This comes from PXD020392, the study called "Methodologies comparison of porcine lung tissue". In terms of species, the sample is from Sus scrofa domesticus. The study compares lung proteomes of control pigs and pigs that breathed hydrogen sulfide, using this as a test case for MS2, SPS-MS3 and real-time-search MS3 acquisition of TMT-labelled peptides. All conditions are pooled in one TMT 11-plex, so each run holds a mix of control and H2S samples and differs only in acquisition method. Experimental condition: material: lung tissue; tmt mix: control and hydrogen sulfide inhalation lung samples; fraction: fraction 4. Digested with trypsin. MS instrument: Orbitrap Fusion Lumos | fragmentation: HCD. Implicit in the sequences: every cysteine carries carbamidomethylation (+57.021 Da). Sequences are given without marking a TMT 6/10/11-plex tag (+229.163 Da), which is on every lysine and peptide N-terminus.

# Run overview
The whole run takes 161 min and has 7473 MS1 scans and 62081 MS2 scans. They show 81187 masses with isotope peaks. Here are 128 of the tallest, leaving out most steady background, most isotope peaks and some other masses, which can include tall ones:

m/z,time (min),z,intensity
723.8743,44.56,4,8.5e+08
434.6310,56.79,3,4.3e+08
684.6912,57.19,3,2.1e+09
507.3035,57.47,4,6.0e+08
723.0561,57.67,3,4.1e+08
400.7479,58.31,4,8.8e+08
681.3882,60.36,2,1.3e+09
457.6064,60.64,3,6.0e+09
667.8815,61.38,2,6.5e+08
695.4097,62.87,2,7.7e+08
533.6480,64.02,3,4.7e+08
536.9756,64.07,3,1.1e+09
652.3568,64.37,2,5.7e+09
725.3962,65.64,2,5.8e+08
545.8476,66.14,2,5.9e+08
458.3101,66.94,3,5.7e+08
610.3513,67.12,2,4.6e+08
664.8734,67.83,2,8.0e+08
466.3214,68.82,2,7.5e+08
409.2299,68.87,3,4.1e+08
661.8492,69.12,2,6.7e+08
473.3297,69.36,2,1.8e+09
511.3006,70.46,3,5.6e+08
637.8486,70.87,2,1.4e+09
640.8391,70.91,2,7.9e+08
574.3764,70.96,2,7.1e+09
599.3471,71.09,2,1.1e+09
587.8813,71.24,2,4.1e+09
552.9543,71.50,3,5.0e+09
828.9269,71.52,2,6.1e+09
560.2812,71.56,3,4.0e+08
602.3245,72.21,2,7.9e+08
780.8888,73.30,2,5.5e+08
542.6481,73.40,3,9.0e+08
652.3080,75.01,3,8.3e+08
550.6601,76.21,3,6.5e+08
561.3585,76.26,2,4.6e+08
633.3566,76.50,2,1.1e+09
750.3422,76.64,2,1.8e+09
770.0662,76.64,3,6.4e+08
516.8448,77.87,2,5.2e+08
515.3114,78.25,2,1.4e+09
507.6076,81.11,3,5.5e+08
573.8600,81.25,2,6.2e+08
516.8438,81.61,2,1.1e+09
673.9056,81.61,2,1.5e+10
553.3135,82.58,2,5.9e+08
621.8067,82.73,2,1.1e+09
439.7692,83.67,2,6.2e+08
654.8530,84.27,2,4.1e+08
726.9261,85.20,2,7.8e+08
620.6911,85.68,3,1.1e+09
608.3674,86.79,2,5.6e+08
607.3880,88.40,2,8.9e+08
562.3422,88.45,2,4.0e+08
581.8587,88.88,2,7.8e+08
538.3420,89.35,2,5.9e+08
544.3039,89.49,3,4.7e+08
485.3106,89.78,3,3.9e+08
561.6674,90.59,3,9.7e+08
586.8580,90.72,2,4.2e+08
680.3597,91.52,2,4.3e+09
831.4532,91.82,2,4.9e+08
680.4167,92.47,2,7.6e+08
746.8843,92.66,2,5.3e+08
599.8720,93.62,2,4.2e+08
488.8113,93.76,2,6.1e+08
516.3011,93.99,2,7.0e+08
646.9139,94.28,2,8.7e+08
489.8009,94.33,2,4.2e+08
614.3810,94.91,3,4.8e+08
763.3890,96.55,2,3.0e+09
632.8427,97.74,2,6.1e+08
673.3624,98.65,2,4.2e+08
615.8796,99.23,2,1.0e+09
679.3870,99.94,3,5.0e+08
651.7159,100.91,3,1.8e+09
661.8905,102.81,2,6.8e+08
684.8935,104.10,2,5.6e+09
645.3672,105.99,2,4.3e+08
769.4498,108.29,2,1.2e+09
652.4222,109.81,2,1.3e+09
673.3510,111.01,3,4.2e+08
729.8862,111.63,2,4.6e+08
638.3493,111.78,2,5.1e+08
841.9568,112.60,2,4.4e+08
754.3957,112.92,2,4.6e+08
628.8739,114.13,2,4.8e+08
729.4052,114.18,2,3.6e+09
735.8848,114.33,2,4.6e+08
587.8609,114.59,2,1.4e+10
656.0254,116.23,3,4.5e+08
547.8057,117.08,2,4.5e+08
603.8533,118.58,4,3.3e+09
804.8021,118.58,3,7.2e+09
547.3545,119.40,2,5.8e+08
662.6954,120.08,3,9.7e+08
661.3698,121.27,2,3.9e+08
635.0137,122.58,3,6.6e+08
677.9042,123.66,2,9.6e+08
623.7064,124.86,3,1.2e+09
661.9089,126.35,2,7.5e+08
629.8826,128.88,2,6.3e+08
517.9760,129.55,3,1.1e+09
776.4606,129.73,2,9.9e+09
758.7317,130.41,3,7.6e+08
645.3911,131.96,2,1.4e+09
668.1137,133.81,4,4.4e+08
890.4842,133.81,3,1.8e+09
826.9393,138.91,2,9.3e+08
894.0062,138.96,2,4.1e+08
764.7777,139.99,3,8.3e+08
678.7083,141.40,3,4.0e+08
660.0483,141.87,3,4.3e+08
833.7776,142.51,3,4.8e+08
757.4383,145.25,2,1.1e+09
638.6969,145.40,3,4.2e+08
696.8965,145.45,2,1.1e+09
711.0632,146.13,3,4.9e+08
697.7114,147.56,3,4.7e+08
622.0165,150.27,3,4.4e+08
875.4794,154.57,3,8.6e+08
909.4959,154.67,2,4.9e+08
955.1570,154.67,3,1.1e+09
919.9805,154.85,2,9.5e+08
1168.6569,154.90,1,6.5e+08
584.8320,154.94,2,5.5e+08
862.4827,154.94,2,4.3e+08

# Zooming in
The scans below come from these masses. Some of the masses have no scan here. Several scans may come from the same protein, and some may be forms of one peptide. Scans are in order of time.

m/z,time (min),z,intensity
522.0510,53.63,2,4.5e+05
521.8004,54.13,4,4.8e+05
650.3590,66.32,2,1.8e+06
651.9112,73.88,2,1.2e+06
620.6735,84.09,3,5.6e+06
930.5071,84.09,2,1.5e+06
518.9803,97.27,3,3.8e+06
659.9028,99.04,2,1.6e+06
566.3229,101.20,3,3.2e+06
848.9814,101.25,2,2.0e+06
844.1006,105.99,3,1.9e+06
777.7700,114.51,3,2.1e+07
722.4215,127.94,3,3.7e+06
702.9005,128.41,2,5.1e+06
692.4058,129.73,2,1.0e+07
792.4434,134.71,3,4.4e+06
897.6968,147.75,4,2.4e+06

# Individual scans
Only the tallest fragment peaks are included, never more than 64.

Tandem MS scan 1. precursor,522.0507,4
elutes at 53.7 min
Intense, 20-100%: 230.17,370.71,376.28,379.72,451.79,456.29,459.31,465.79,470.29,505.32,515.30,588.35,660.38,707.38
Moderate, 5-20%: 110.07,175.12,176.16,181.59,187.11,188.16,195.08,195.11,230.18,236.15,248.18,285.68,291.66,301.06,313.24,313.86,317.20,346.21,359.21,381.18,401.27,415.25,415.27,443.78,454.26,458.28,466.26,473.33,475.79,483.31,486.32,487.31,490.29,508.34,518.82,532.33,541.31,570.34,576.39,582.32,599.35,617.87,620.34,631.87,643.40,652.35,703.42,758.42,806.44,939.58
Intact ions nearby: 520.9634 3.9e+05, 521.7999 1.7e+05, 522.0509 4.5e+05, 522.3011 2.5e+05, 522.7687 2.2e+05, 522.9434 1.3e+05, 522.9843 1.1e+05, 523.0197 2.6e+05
Candidate: SHQKPPEGIEM[+15.9949]K selected as M+1 (confidence 85%); or SHQKPPEGIM[+15.9949]EK selected as M+1 (confidence 15%)
Two adjacent residues could be the other way round.
Source protein: Phosphoacetylglucosamine mutase (PGM3, F1RQM2)
Assignments (top candidate):
- 110.07: Imm-H
- 230.17: whole tag
- 291.66: b3 2+
- 313.86: b4 3+
- 317.20: b1
- 346.21: b5 3+
- 376.28: y1
- 381.18: int. PPEG
- 454.26: b2
- 459.31: y2-CH4SO
- 470.29: b4 2+
- 518.82: b5 2+
- 582.32: b3
- 588.35: y3-CH4SO
- 631.87: b7 2+
- 652.35: y3
- 660.38: b8 2+
- 939.58: b4

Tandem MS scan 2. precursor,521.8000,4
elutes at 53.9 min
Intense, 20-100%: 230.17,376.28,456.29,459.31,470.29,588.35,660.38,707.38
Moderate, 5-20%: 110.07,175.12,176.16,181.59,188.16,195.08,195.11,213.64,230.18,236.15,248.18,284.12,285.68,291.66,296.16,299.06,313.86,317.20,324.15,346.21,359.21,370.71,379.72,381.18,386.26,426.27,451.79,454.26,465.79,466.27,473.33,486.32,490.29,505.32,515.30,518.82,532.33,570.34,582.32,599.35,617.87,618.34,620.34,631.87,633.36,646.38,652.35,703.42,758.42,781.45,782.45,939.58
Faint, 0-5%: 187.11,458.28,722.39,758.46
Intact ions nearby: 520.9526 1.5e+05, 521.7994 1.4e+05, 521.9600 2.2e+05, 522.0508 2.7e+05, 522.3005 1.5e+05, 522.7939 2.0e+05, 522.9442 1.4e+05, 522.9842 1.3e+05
Candidate: SHQKPPEGIEM[+15.9949]K (confidence 98%)
Source protein: Phosphoacetylglucosamine mutase (PGM3, F1RQM2)
Assignments:
- 110.07: Imm-H
- 230.17: whole tag
- 284.12: int. PEG
- 291.66: b3 2+
- 313.86: b4 3+
- 317.20: b1
- 324.15: int. PPE
- 346.21: b5 3+
- 376.28: y1
- 381.18: int. PPEG
- 426.27: a2
- 454.26: b2
- 459.31: y2-CH4SO
- 470.29: b4 2+
- 518.82: b5 2+
- 582.32: b3
- 588.35: y3-CH4SO
- 631.87: b7 2+
- 652.35: y3
- 660.38: b8 2+
- 758.46: y5-CH4SO
- 939.58: b4

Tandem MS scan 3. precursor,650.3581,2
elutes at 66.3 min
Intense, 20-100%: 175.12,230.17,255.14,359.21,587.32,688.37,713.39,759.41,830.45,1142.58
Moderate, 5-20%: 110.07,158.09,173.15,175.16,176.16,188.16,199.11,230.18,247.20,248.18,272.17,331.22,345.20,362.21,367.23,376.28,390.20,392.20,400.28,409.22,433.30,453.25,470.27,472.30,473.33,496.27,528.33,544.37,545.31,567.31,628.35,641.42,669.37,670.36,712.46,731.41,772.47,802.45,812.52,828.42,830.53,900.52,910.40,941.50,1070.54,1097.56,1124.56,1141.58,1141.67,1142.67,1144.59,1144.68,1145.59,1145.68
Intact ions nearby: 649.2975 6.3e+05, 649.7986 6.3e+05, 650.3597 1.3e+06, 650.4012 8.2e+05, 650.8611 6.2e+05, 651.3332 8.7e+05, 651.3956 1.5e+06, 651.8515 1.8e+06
Candidate: ELDTAAPTPR (confidence 99%)
Source protein: F-actin monooxygenase (MICAL3, A0A8D1ALQ5)
Assignments:
- 158.09: y1-NH3
- 175.12: y1
- 199.11: int. PT
- 230.17: whole tag
- 255.14: y2-NH3
- 272.17: y2
- 331.22: a1
- 359.21: b1
- 453.25: y4-NH3
- 470.27: y4
- 472.30: b2
- 587.32: b3
- 670.36: b4-H2O
- 688.37: b4
- 713.39: y7
- 731.41: a5
- 759.41: b5
- 802.45: a6
- 828.42: y8
- 830.45: b6
- 941.50: y9

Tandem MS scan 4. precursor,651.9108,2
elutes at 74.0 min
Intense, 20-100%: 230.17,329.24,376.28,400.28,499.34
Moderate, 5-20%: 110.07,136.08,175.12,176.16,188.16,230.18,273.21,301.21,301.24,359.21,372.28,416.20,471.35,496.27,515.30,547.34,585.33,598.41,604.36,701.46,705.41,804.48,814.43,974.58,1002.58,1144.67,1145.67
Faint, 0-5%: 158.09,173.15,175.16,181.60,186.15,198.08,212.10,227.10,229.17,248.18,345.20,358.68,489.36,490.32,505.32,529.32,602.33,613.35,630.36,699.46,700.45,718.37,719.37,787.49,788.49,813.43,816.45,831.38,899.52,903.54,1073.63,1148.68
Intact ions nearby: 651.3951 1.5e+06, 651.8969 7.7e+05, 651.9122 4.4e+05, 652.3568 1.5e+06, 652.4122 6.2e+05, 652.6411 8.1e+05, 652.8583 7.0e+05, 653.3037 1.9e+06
Candidate: VAVVTGGNK (confidence 99%)
Source protein: Carbonyl reductase (NADPH) (CBR3, A0A0K1TQQ7)
Assignments:
- 230.17: whole tag
- 301.24: a1
- 329.24: b1
- 372.28: a2
- 376.28: y1
- 400.28: b2
- 471.35: a3
- 490.32: y2
- 499.34: b3
- 547.34: y3
- 598.41: b4
- 604.36: y4
- 699.46: b5
- 705.41: y5
- 804.48: y6
- 903.54: y7
- 974.58: y8
Apparently also in the isolation window: AVDSPNIK, 2+, precursor 651.40. Ions: y2 489.36, b3 515.30, b4 602.33, y4 700.45, y5 787.49, b6 813.43

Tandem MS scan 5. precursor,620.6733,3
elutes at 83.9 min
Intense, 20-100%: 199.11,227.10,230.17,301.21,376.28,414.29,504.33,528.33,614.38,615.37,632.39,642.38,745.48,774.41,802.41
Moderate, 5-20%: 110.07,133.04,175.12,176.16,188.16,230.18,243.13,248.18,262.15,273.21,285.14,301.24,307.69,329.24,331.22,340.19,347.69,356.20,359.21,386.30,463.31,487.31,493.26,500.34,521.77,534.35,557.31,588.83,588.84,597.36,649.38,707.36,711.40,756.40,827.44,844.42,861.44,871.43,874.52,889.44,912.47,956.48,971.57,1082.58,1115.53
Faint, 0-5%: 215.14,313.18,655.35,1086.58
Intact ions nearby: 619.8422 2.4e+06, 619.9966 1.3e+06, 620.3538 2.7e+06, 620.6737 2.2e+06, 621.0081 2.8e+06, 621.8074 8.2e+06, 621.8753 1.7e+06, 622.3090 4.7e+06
Candidate: ALNNCSPELQQK (confidence 99%)
Source protein: Carbonyl reductase (NADPH) (CBR3, A0A0K1TQQ7)
Assignments:
- 133.04: Imm-C(cam)
- 199.11: int. PE-CO
- 215.14: int. EL-CO
- 227.10: int. PE
- 230.17: whole tag
- 243.13: int. EL
- 273.21: a1
- 301.21: b1
- 340.19: int. PEL
- 376.28: y1
- 386.30: a2
- 414.29: b2
- 487.31: y2-NH3
- 500.34: a3
- 504.33: y2
- 528.33: b3
- 614.38: y3-H2O
- 615.37: y3-NH3
- 632.39: y3
- 642.38: b4
- 745.48: y4
- 774.41: a5
- 802.41: b5
- 861.44: a6
- 871.43: b6-H2O
- 874.52: y5
- 889.44: b6
- 971.57: y6
- 1115.53: b8

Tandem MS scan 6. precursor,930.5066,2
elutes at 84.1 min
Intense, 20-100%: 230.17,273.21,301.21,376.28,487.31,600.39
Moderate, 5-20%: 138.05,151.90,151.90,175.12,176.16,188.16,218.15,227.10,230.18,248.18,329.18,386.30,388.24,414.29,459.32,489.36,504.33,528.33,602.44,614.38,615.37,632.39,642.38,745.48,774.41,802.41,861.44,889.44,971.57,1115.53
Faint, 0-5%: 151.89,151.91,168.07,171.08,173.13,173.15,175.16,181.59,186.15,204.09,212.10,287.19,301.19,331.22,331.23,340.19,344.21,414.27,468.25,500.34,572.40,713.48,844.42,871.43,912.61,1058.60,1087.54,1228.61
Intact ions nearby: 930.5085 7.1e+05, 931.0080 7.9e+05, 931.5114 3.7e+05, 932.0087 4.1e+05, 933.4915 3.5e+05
The same neutral mass as scan 5, in a different charge state and at about the same time. The peaks in common include that scan's b5, b6, b8, y1, y2, y3, y4 and y6.
Candidate: ALNNCSPELQQK (confidence 99%)
Source protein: Carbonyl reductase (NADPH) (CBR3, A0A0K1TQQ7)
Assignments:
- 227.10: int. PE
- 230.17: whole tag
- 273.21: a1
- 301.21: b1
- 340.19: int. PEL
- 376.28: y1
- 386.30: a2
- 414.29: b2
- 468.25: int. PELQ
- 487.31: y2-NH3
- 500.34: a3
- 504.33: y2
- 528.33: b3
- 614.38: y3-H2O
- 615.37: y3-NH3
- 632.39: y3
- 642.38: b4
- 745.48: y4
- 774.41: a5
- 802.41: b5
- 861.44: a6
- 871.43: b6-H2O
- 889.44: b6
- 971.57: y6
- 1058.60: y7
- 1087.54: a8
- 1115.53: b8
- 1228.61: b9

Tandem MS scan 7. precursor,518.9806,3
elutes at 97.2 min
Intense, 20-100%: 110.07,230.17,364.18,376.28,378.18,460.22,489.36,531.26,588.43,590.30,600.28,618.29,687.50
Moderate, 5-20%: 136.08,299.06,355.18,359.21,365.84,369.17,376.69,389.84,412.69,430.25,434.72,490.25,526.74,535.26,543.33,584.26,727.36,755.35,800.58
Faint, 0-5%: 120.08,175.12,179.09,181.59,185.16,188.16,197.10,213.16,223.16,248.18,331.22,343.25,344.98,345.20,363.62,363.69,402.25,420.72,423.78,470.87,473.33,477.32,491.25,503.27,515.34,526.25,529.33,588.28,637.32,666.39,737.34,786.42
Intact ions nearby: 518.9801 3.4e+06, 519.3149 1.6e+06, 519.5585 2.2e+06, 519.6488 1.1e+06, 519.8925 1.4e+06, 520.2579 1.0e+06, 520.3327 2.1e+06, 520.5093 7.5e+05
Candidate: DDASHLVVLK (confidence 99%)
Source protein: CCM2 scaffold protein (CCM2, A0A8D1SMU7)
Assignments:
- 110.07: Imm-H
- 185.16: int. LV-CO
- 213.16: int. LV
- 230.17: whole tag
- 345.20: b1
- 369.17: b5-H2O 2+
- 376.28: y1
- 378.18: b5 2+
- 434.72: b6 2+
- 460.22: b2
- 489.36: y2
- 503.27: a3
- 531.26: b3
- 588.43: y3
- 590.30: a4
- 600.28: b4-H2O
- 618.29: b4
- 687.50: y4
- 727.36: a5
- 737.34: b5-H2O
- 755.35: b5
- 800.58: y5

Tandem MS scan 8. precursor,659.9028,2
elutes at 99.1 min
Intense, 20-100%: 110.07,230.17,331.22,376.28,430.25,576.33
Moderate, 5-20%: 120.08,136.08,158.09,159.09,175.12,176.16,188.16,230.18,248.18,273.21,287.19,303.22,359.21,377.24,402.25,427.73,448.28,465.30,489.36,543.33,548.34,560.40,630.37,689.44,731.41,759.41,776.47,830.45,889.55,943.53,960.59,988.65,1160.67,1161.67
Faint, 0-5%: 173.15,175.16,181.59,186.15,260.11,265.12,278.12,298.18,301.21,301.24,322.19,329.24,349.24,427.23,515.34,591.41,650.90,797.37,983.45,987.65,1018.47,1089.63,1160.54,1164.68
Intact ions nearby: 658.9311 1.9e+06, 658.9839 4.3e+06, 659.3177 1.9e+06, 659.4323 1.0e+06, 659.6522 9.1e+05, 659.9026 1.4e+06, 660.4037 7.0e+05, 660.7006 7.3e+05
Candidate: EALSEALK (confidence 99%)
Source protein: Nuclear exosome regulator NRDE2 (A0A480YPH2)
Assignments:
- 230.17: whole tag
- 331.22: a1
- 359.21: b1
- 376.28: y1
- 402.25: a2
- 430.25: b2
- 489.36: y2
- 515.34: a3
- 543.33: b3
- 560.40: y3
- 630.37: b4
- 650.90: prec-H2O 2+
- 689.44: y4
- 731.41: a5
- 759.41: b5
- 776.47: y5
- 830.45: b6
- 889.55: y6
- 943.53: b7
- 960.59: y7

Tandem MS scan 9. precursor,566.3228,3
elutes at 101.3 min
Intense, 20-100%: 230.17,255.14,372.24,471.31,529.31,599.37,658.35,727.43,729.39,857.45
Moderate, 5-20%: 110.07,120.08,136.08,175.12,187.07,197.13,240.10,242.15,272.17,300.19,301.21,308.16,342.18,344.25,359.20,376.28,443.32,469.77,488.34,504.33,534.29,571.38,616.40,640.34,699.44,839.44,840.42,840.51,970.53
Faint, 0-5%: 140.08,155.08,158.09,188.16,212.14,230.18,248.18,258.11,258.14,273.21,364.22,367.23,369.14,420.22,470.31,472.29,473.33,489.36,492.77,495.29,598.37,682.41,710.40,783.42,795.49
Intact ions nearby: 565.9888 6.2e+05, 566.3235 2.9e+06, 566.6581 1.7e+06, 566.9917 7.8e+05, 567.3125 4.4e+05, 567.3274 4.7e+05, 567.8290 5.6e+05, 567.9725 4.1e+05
Candidate: AAVQQLQAEGLSPR (confidence 99%)
Source protein: Carbonyl reductase (NADPH) (CBR3, A0A0K1TQQ7)
Assignments:
- 158.09: y1-NH3
- 175.12: y1
- 187.07: int. EG
- 230.17: whole tag
- 240.10: int. AEG-H2O
- 242.15: int. QL
- 255.14: y2-NH3
- 258.11: int. AEG
- 258.14: int. GLS
- 272.17: y2
- 273.21: a1
- 301.21: b1
- 342.18: y3-NH3
- 344.25: a2
- 359.20: y3
- 372.24: b2
- 420.22: y8-H2O 2+
- 443.32: a3
- 471.31: b3
- 472.29: y4
- 529.31: y5
- 571.38: a4
- 599.37: b4
- 640.34: y6-H2O
- 658.35: y6
- 699.44: a5
- 710.40: b5-NH3
- 727.43: b5
- 729.39: y7
- 839.44: y8-H2O
- 840.42: y8-NH3
- 840.51: b6
- 857.45: y8
- 970.53: y9

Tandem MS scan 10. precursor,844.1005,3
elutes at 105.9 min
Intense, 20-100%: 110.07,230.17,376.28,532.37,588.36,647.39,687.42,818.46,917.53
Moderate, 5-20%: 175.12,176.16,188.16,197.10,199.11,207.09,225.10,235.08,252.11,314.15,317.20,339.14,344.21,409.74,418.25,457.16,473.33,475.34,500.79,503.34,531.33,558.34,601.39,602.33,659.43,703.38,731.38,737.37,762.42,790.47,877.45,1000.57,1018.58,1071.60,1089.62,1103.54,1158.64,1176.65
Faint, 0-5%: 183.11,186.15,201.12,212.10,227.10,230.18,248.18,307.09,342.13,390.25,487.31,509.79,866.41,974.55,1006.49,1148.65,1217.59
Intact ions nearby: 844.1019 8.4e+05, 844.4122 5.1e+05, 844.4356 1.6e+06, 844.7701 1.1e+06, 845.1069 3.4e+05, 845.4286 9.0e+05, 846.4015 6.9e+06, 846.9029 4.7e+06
Candidate: STIGVMVTASHNPEDDN[+0.9840]GVK (confidence 99%)
Source protein: Phosphoacetylglucosamine mutase (PGM3, F1RQM2)
Assignments:
- 110.07: Imm-H
- 183.11: int. VT-H2O
- 197.10: int. SH-CO
- 199.11: int. PE-CO
- 201.12: int. VT
- 207.09: int. SH-H2O
- 212.10: int. NP
- 225.10: int. SH
- 227.10: int. PE
- 230.17: whole tag
- 252.11: int. HN
- 317.20: b1
- 339.14: int. SHN
- 342.13: int. PED
- 376.28: y1
- 390.25: a2
- 418.25: b2
- 457.16: int. PEDD
- 475.34: y2
- 503.34: a3
- 531.33: b3
- 532.37: y3
- 588.36: b4
- 647.39: y4
- 659.43: a5
- 687.42: b5
- 762.42: y5
- 790.47: a6
- 818.46: b6
- 877.45: y6
- 917.53: b7
- 1000.57: b8-H2O
- 1006.49: y7
- 1018.58: b8
- 1071.60: b9-H2O
- 1089.62: b9
- 1103.54: y8
- 1148.65: a10
- 1158.64: b10-H2O
- 1176.65: b10
- 1217.59: y9

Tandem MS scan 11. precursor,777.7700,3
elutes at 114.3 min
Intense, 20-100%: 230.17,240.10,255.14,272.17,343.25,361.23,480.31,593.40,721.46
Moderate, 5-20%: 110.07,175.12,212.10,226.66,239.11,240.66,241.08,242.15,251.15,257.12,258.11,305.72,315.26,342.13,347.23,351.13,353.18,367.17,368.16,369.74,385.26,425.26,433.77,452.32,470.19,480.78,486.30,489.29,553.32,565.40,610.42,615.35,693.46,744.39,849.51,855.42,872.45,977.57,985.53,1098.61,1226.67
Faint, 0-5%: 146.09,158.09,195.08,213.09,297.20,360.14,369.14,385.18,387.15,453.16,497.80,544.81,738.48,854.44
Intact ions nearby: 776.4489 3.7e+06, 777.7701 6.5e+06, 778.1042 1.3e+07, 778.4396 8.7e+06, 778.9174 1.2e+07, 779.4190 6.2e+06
Candidate: IHLQQQQQLLQEETLPR (confidence 99%)
Source protein: LIM domain-containing protein 1 (LIMD1, A0A4X1TBM5)
Assignments:
- 110.07: Imm-H
- 158.09: y1-NH3
- 175.12: y1
- 230.17: whole tag
- 240.10: int. QE-H2O
- 240.66: b2 2+
- 242.15: int. LQ
- 251.15: int. HL
- 255.14: y2-NH3
- 257.12: int. QQ
- 258.11: int. QE
- 272.17: y2
- 297.20: b3 2+
- 315.26: a1
- 342.13: int. EET-H2O
- 343.25: b1
- 360.14: int. EET
- 361.23: b4 2+
- 369.14: int. QEE-H2O
- 385.18: int. QQQ
- 385.26: y3
- 387.15: int. QEE
- 425.26: b5 2+
- 452.32: a2
- 480.31: b2
- 480.78: b6-NH3 2+
- 486.30: y4
- 489.29: b6 2+
- 544.81: b7-NH3 2+
- 553.32: b7 2+
- 565.40: a3
- 593.40: b3
- 615.35: y5
- 693.46: a4
- 721.46: b4
- 744.39: y6
- 849.51: b5
- 854.44: y7-H2O
- 855.42: y7-NH3
- 872.45: y7
- 977.57: b6
- 985.53: y8
- 1098.61: y9
- 1226.67: y10

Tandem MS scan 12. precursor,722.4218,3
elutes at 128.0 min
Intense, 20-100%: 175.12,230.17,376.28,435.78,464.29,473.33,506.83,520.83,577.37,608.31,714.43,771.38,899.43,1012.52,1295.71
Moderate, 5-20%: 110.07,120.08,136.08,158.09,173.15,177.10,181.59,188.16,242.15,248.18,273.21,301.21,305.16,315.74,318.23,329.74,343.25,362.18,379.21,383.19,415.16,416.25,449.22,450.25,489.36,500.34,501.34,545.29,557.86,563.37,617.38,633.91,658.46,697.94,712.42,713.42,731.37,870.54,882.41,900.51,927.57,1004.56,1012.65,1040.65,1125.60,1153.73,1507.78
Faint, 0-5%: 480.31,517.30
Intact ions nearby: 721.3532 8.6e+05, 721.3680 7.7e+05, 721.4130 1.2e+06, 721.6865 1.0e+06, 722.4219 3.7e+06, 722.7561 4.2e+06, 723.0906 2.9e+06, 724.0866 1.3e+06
Candidate: AKPDGLILQYGTAGFR (confidence 99%)
Source protein: Phosphoacetylglucosamine mutase (PGM3, F1RQM2)
Assignments:
- 120.08: Imm-F
- 136.08: Imm-Y
- 158.09: y1-NH3
- 175.12: y1
- 181.59: y3-NH3 2+
- 230.17: whole tag
- 242.15: int. LQ
- 273.21: a1
- 301.21: b1
- 305.16: y2-NH3
- 329.74: b2 2+
- 362.18: y3-NH3
- 379.21: y3
- 383.19: int. PDGL
- 435.78: b4 2+
- 450.25: y4
- 464.29: b5 2+
- 520.83: b6 2+
- 577.37: b7 2+
- 608.31: y6
- 633.91: b8 2+
- 658.46: b2
- 697.94: b9 2+
- 771.38: y7
- 870.54: b4
- 882.41: y8-NH3
- 899.43: y8
- 927.57: b5
- 1012.52: y9
- 1012.65: a6
- 1040.65: b6
- 1125.60: y10
- 1153.73: b7
- 1295.71: y12
- 1507.78: y14

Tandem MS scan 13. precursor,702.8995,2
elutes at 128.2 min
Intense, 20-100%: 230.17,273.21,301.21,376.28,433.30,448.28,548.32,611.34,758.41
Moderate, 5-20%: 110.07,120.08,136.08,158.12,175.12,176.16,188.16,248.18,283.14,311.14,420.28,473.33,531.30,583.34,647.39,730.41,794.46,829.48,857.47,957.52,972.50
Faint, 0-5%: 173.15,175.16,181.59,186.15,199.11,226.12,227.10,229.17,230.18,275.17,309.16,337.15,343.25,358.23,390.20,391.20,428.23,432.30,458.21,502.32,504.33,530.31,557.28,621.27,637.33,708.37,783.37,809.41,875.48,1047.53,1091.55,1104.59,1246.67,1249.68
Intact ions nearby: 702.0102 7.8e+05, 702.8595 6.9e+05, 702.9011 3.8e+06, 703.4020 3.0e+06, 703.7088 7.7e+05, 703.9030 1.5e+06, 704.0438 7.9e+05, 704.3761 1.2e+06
Candidate: AFYFVN[+0.9840]GK (confidence 99%)
Source protein: LIM domain-containing protein 1 (LIMD1, A0A4X1TBM5)
Assignments:
- 120.08: Imm-F
- 136.08: Imm-Y
- 230.17: whole tag
- 273.21: a1
- 283.14: int. FY-CO
- 301.21: b1
- 311.14: int. FY
- 376.28: y1
- 420.28: a2
- 433.30: y2
- 448.28: b2
- 458.21: int. FYF
- 530.31: y3-H2O
- 531.30: y3-NH3
- 548.32: y3
- 557.28: int. FYFV
- 583.34: a3
- 611.34: b3
- 647.39: y4
- 730.41: a4
- 758.41: b4
- 794.46: y5
- 829.48: a5
- 857.47: b5
- 957.52: y6
- 972.50: b6
- 1104.59: y7

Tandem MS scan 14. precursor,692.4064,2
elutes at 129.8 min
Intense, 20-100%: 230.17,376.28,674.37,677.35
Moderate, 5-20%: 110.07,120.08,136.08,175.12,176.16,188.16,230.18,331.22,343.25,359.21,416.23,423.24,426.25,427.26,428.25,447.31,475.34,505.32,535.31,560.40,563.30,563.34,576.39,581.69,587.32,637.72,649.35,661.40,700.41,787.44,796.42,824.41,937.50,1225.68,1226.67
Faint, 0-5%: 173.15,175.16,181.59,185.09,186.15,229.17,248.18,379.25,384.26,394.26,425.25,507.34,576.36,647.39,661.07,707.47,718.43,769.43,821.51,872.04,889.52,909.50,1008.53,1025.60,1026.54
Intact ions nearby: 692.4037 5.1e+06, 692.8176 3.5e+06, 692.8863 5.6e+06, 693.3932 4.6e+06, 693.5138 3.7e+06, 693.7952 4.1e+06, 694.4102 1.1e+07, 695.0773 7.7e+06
Candidate: EGFNFLAK (confidence 99%)
Source protein: Ubiquitin-like modifier-activating enzyme ATG7 (ATG7, A0A8D1YHZ0)
Assignments:
- 120.08: Imm-F
- 230.17: whole tag
- 331.22: a1
- 359.21: b1
- 376.28: y1
- 416.23: b2
- 447.31: y2
- 535.31: a3
- 560.40: y3
- 563.30: b3
- 649.35: a4
- 677.35: b4
- 707.47: y4
- 796.42: a5
- 821.51: y5
- 824.41: b5
- 909.50: a6
- 937.50: b6
- 1008.53: b7
- 1025.60: y7

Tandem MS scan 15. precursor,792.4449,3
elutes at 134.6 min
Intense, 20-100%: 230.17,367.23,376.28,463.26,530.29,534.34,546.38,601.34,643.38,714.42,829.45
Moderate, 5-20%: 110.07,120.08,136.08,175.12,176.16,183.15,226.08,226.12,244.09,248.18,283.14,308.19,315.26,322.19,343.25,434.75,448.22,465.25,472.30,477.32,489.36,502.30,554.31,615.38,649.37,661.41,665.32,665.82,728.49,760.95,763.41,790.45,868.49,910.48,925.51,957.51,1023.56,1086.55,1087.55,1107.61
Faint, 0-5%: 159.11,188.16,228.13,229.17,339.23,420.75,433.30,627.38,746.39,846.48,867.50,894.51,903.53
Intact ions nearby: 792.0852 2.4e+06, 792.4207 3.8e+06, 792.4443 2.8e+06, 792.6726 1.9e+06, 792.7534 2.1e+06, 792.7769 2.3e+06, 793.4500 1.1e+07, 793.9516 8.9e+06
Candidate: HYLPQGLSVQLFNDGTK (confidence 99%)
Source protein: Phosphoacetylglucosamine mutase (PGM3, F1RQM2)
Assignments:
- 110.07: Imm-H
- 120.08: Imm-F
- 136.08: Imm-Y
- 226.12: int. PQ
- 228.13: int. VQ
- 230.17: whole tag
- 283.14: int. PQG
- 322.19: b3 2+
- 339.23: a1
- 367.23: b1
- 376.28: y1
- 434.75: b5 2+
- 463.26: b6 2+
- 477.32: y2
- 502.30: a2
- 530.29: b2
- 534.34: y3
- 554.31: b8-H2O 2+
- 615.38: a3
- 643.38: b3
- 649.37: y4
- 746.39: y5-NH3
- 763.41: y5
- 868.49: b5
- 910.48: y6
- 925.51: b6
- 1023.56: y7
- 1107.61: b8-H2O

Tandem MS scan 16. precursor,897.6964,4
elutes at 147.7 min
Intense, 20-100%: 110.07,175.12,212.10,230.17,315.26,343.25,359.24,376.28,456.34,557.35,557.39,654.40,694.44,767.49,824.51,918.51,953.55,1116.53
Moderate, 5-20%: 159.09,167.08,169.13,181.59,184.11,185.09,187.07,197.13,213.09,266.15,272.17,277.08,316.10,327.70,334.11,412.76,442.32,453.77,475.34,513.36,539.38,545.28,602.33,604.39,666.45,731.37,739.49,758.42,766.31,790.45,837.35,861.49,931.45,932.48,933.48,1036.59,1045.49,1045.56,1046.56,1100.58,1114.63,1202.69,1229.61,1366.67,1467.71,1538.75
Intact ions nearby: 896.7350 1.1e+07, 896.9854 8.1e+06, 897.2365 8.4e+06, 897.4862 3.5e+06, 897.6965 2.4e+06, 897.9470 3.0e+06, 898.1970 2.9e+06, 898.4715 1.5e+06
Candidate: LVDPLGEM[+15.9949]LAPSWEEHATHLANAEEQDLAR (confidence 99%)
Source protein: Phosphoacetylglucosamine mutase (PGM3, F1RQM2)
Assignments:
- 110.07: Imm-H
- 159.09: Imm-W
- 167.08: int. PS-H2O
- 175.12: y1
- 185.09: int. PS
- 187.07: int. GE
- 213.09: int. DP
- 230.17: whole tag
- 277.08: int. EM[+15.9949]
- 315.26: a1
- 316.10: int. GEM[+15.9949]-H2O
- 334.11: int. GEM[+15.9949]
- 343.25: b1
- 359.24: y3
- 442.32: b2
- 557.35: b3
- 602.33: y5
- 654.40: b4
- 731.37: y6
- 739.49: a5
- 766.31: int. PSWEEH
- 767.49: b5
- 824.51: b6
- 931.45: y8
- 953.55: b7
- 1036.59: b8-CH4SO
- 1045.49: y9
- 1100.58: b8
- 1116.53: y10
- 1229.61: y11
- 1366.67: y12
- 1467.71: y13
- 1538.75: y14

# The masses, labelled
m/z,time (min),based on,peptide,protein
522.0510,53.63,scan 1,SHQKPPEGIEM[+15.9949]K selected as M+1,PGM3
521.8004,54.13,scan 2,SHQKPPEGIEM[+15.9949]K,PGM3
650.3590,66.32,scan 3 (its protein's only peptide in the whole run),ELDTAAPTPR,MICAL3 (rests on one peptide)
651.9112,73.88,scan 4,VAVVTGGNK,CBR3
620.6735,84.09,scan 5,ALNNCSPELQQK,CBR3
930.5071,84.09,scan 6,ALNNCSPELQQK,CBR3
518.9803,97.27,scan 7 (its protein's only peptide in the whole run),DDASHLVVLK,CCM2 (rests on one peptide)
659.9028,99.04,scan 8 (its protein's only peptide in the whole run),EALSEALK,Nuclear exosome regulator NRDE2 (A0A480YPH2) (rests on one peptide)
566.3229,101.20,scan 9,AAVQQLQAEGLSPR,CBR3
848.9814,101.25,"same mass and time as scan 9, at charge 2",AAVQQLQAEGLSPR,CBR3
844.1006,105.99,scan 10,STIGVMVTASHNPEDDN[+0.9840]GVK,PGM3
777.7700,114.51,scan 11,IHLQQQQQLLQEETLPR,LIMD1
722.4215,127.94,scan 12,AKPDGLILQYGTAGFR,PGM3
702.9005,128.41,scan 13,AFYFVN[+0.9840]GK,LIMD1
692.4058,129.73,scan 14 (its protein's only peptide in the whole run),EGFNFLAK,ATG7 (rests on one peptide)
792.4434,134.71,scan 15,HYLPQGLSVQLFNDGTK,PGM3
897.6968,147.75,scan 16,LVDPLGEM[+15.9949]LAPSWEEHATHLANAEEQDLAR,PGM3

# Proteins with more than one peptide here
- Scans 1, 2, 10, 12, 15 and 16: 5 peptides of Phosphoacetylglucosamine mutase (PGM3, F1RQM2). These scans cover residues 14-29, 55-104, 226-242 and 256-267 of its 542 residues.
- Scans 4, 5, 6 and 9: 3 peptides of Carbonyl reductase (NADPH) (CBR3, A0A0K1TQQ7). These scans cover residues 7-15, 45-58 and 146-157 of its 281 residues.
- Scans 11 and 13: 2 peptides of LIM domain-containing protein 1 (LIMD1, A0A4X1TBM5). These scans cover residues 55-71 and 506-513 of its 671 residues.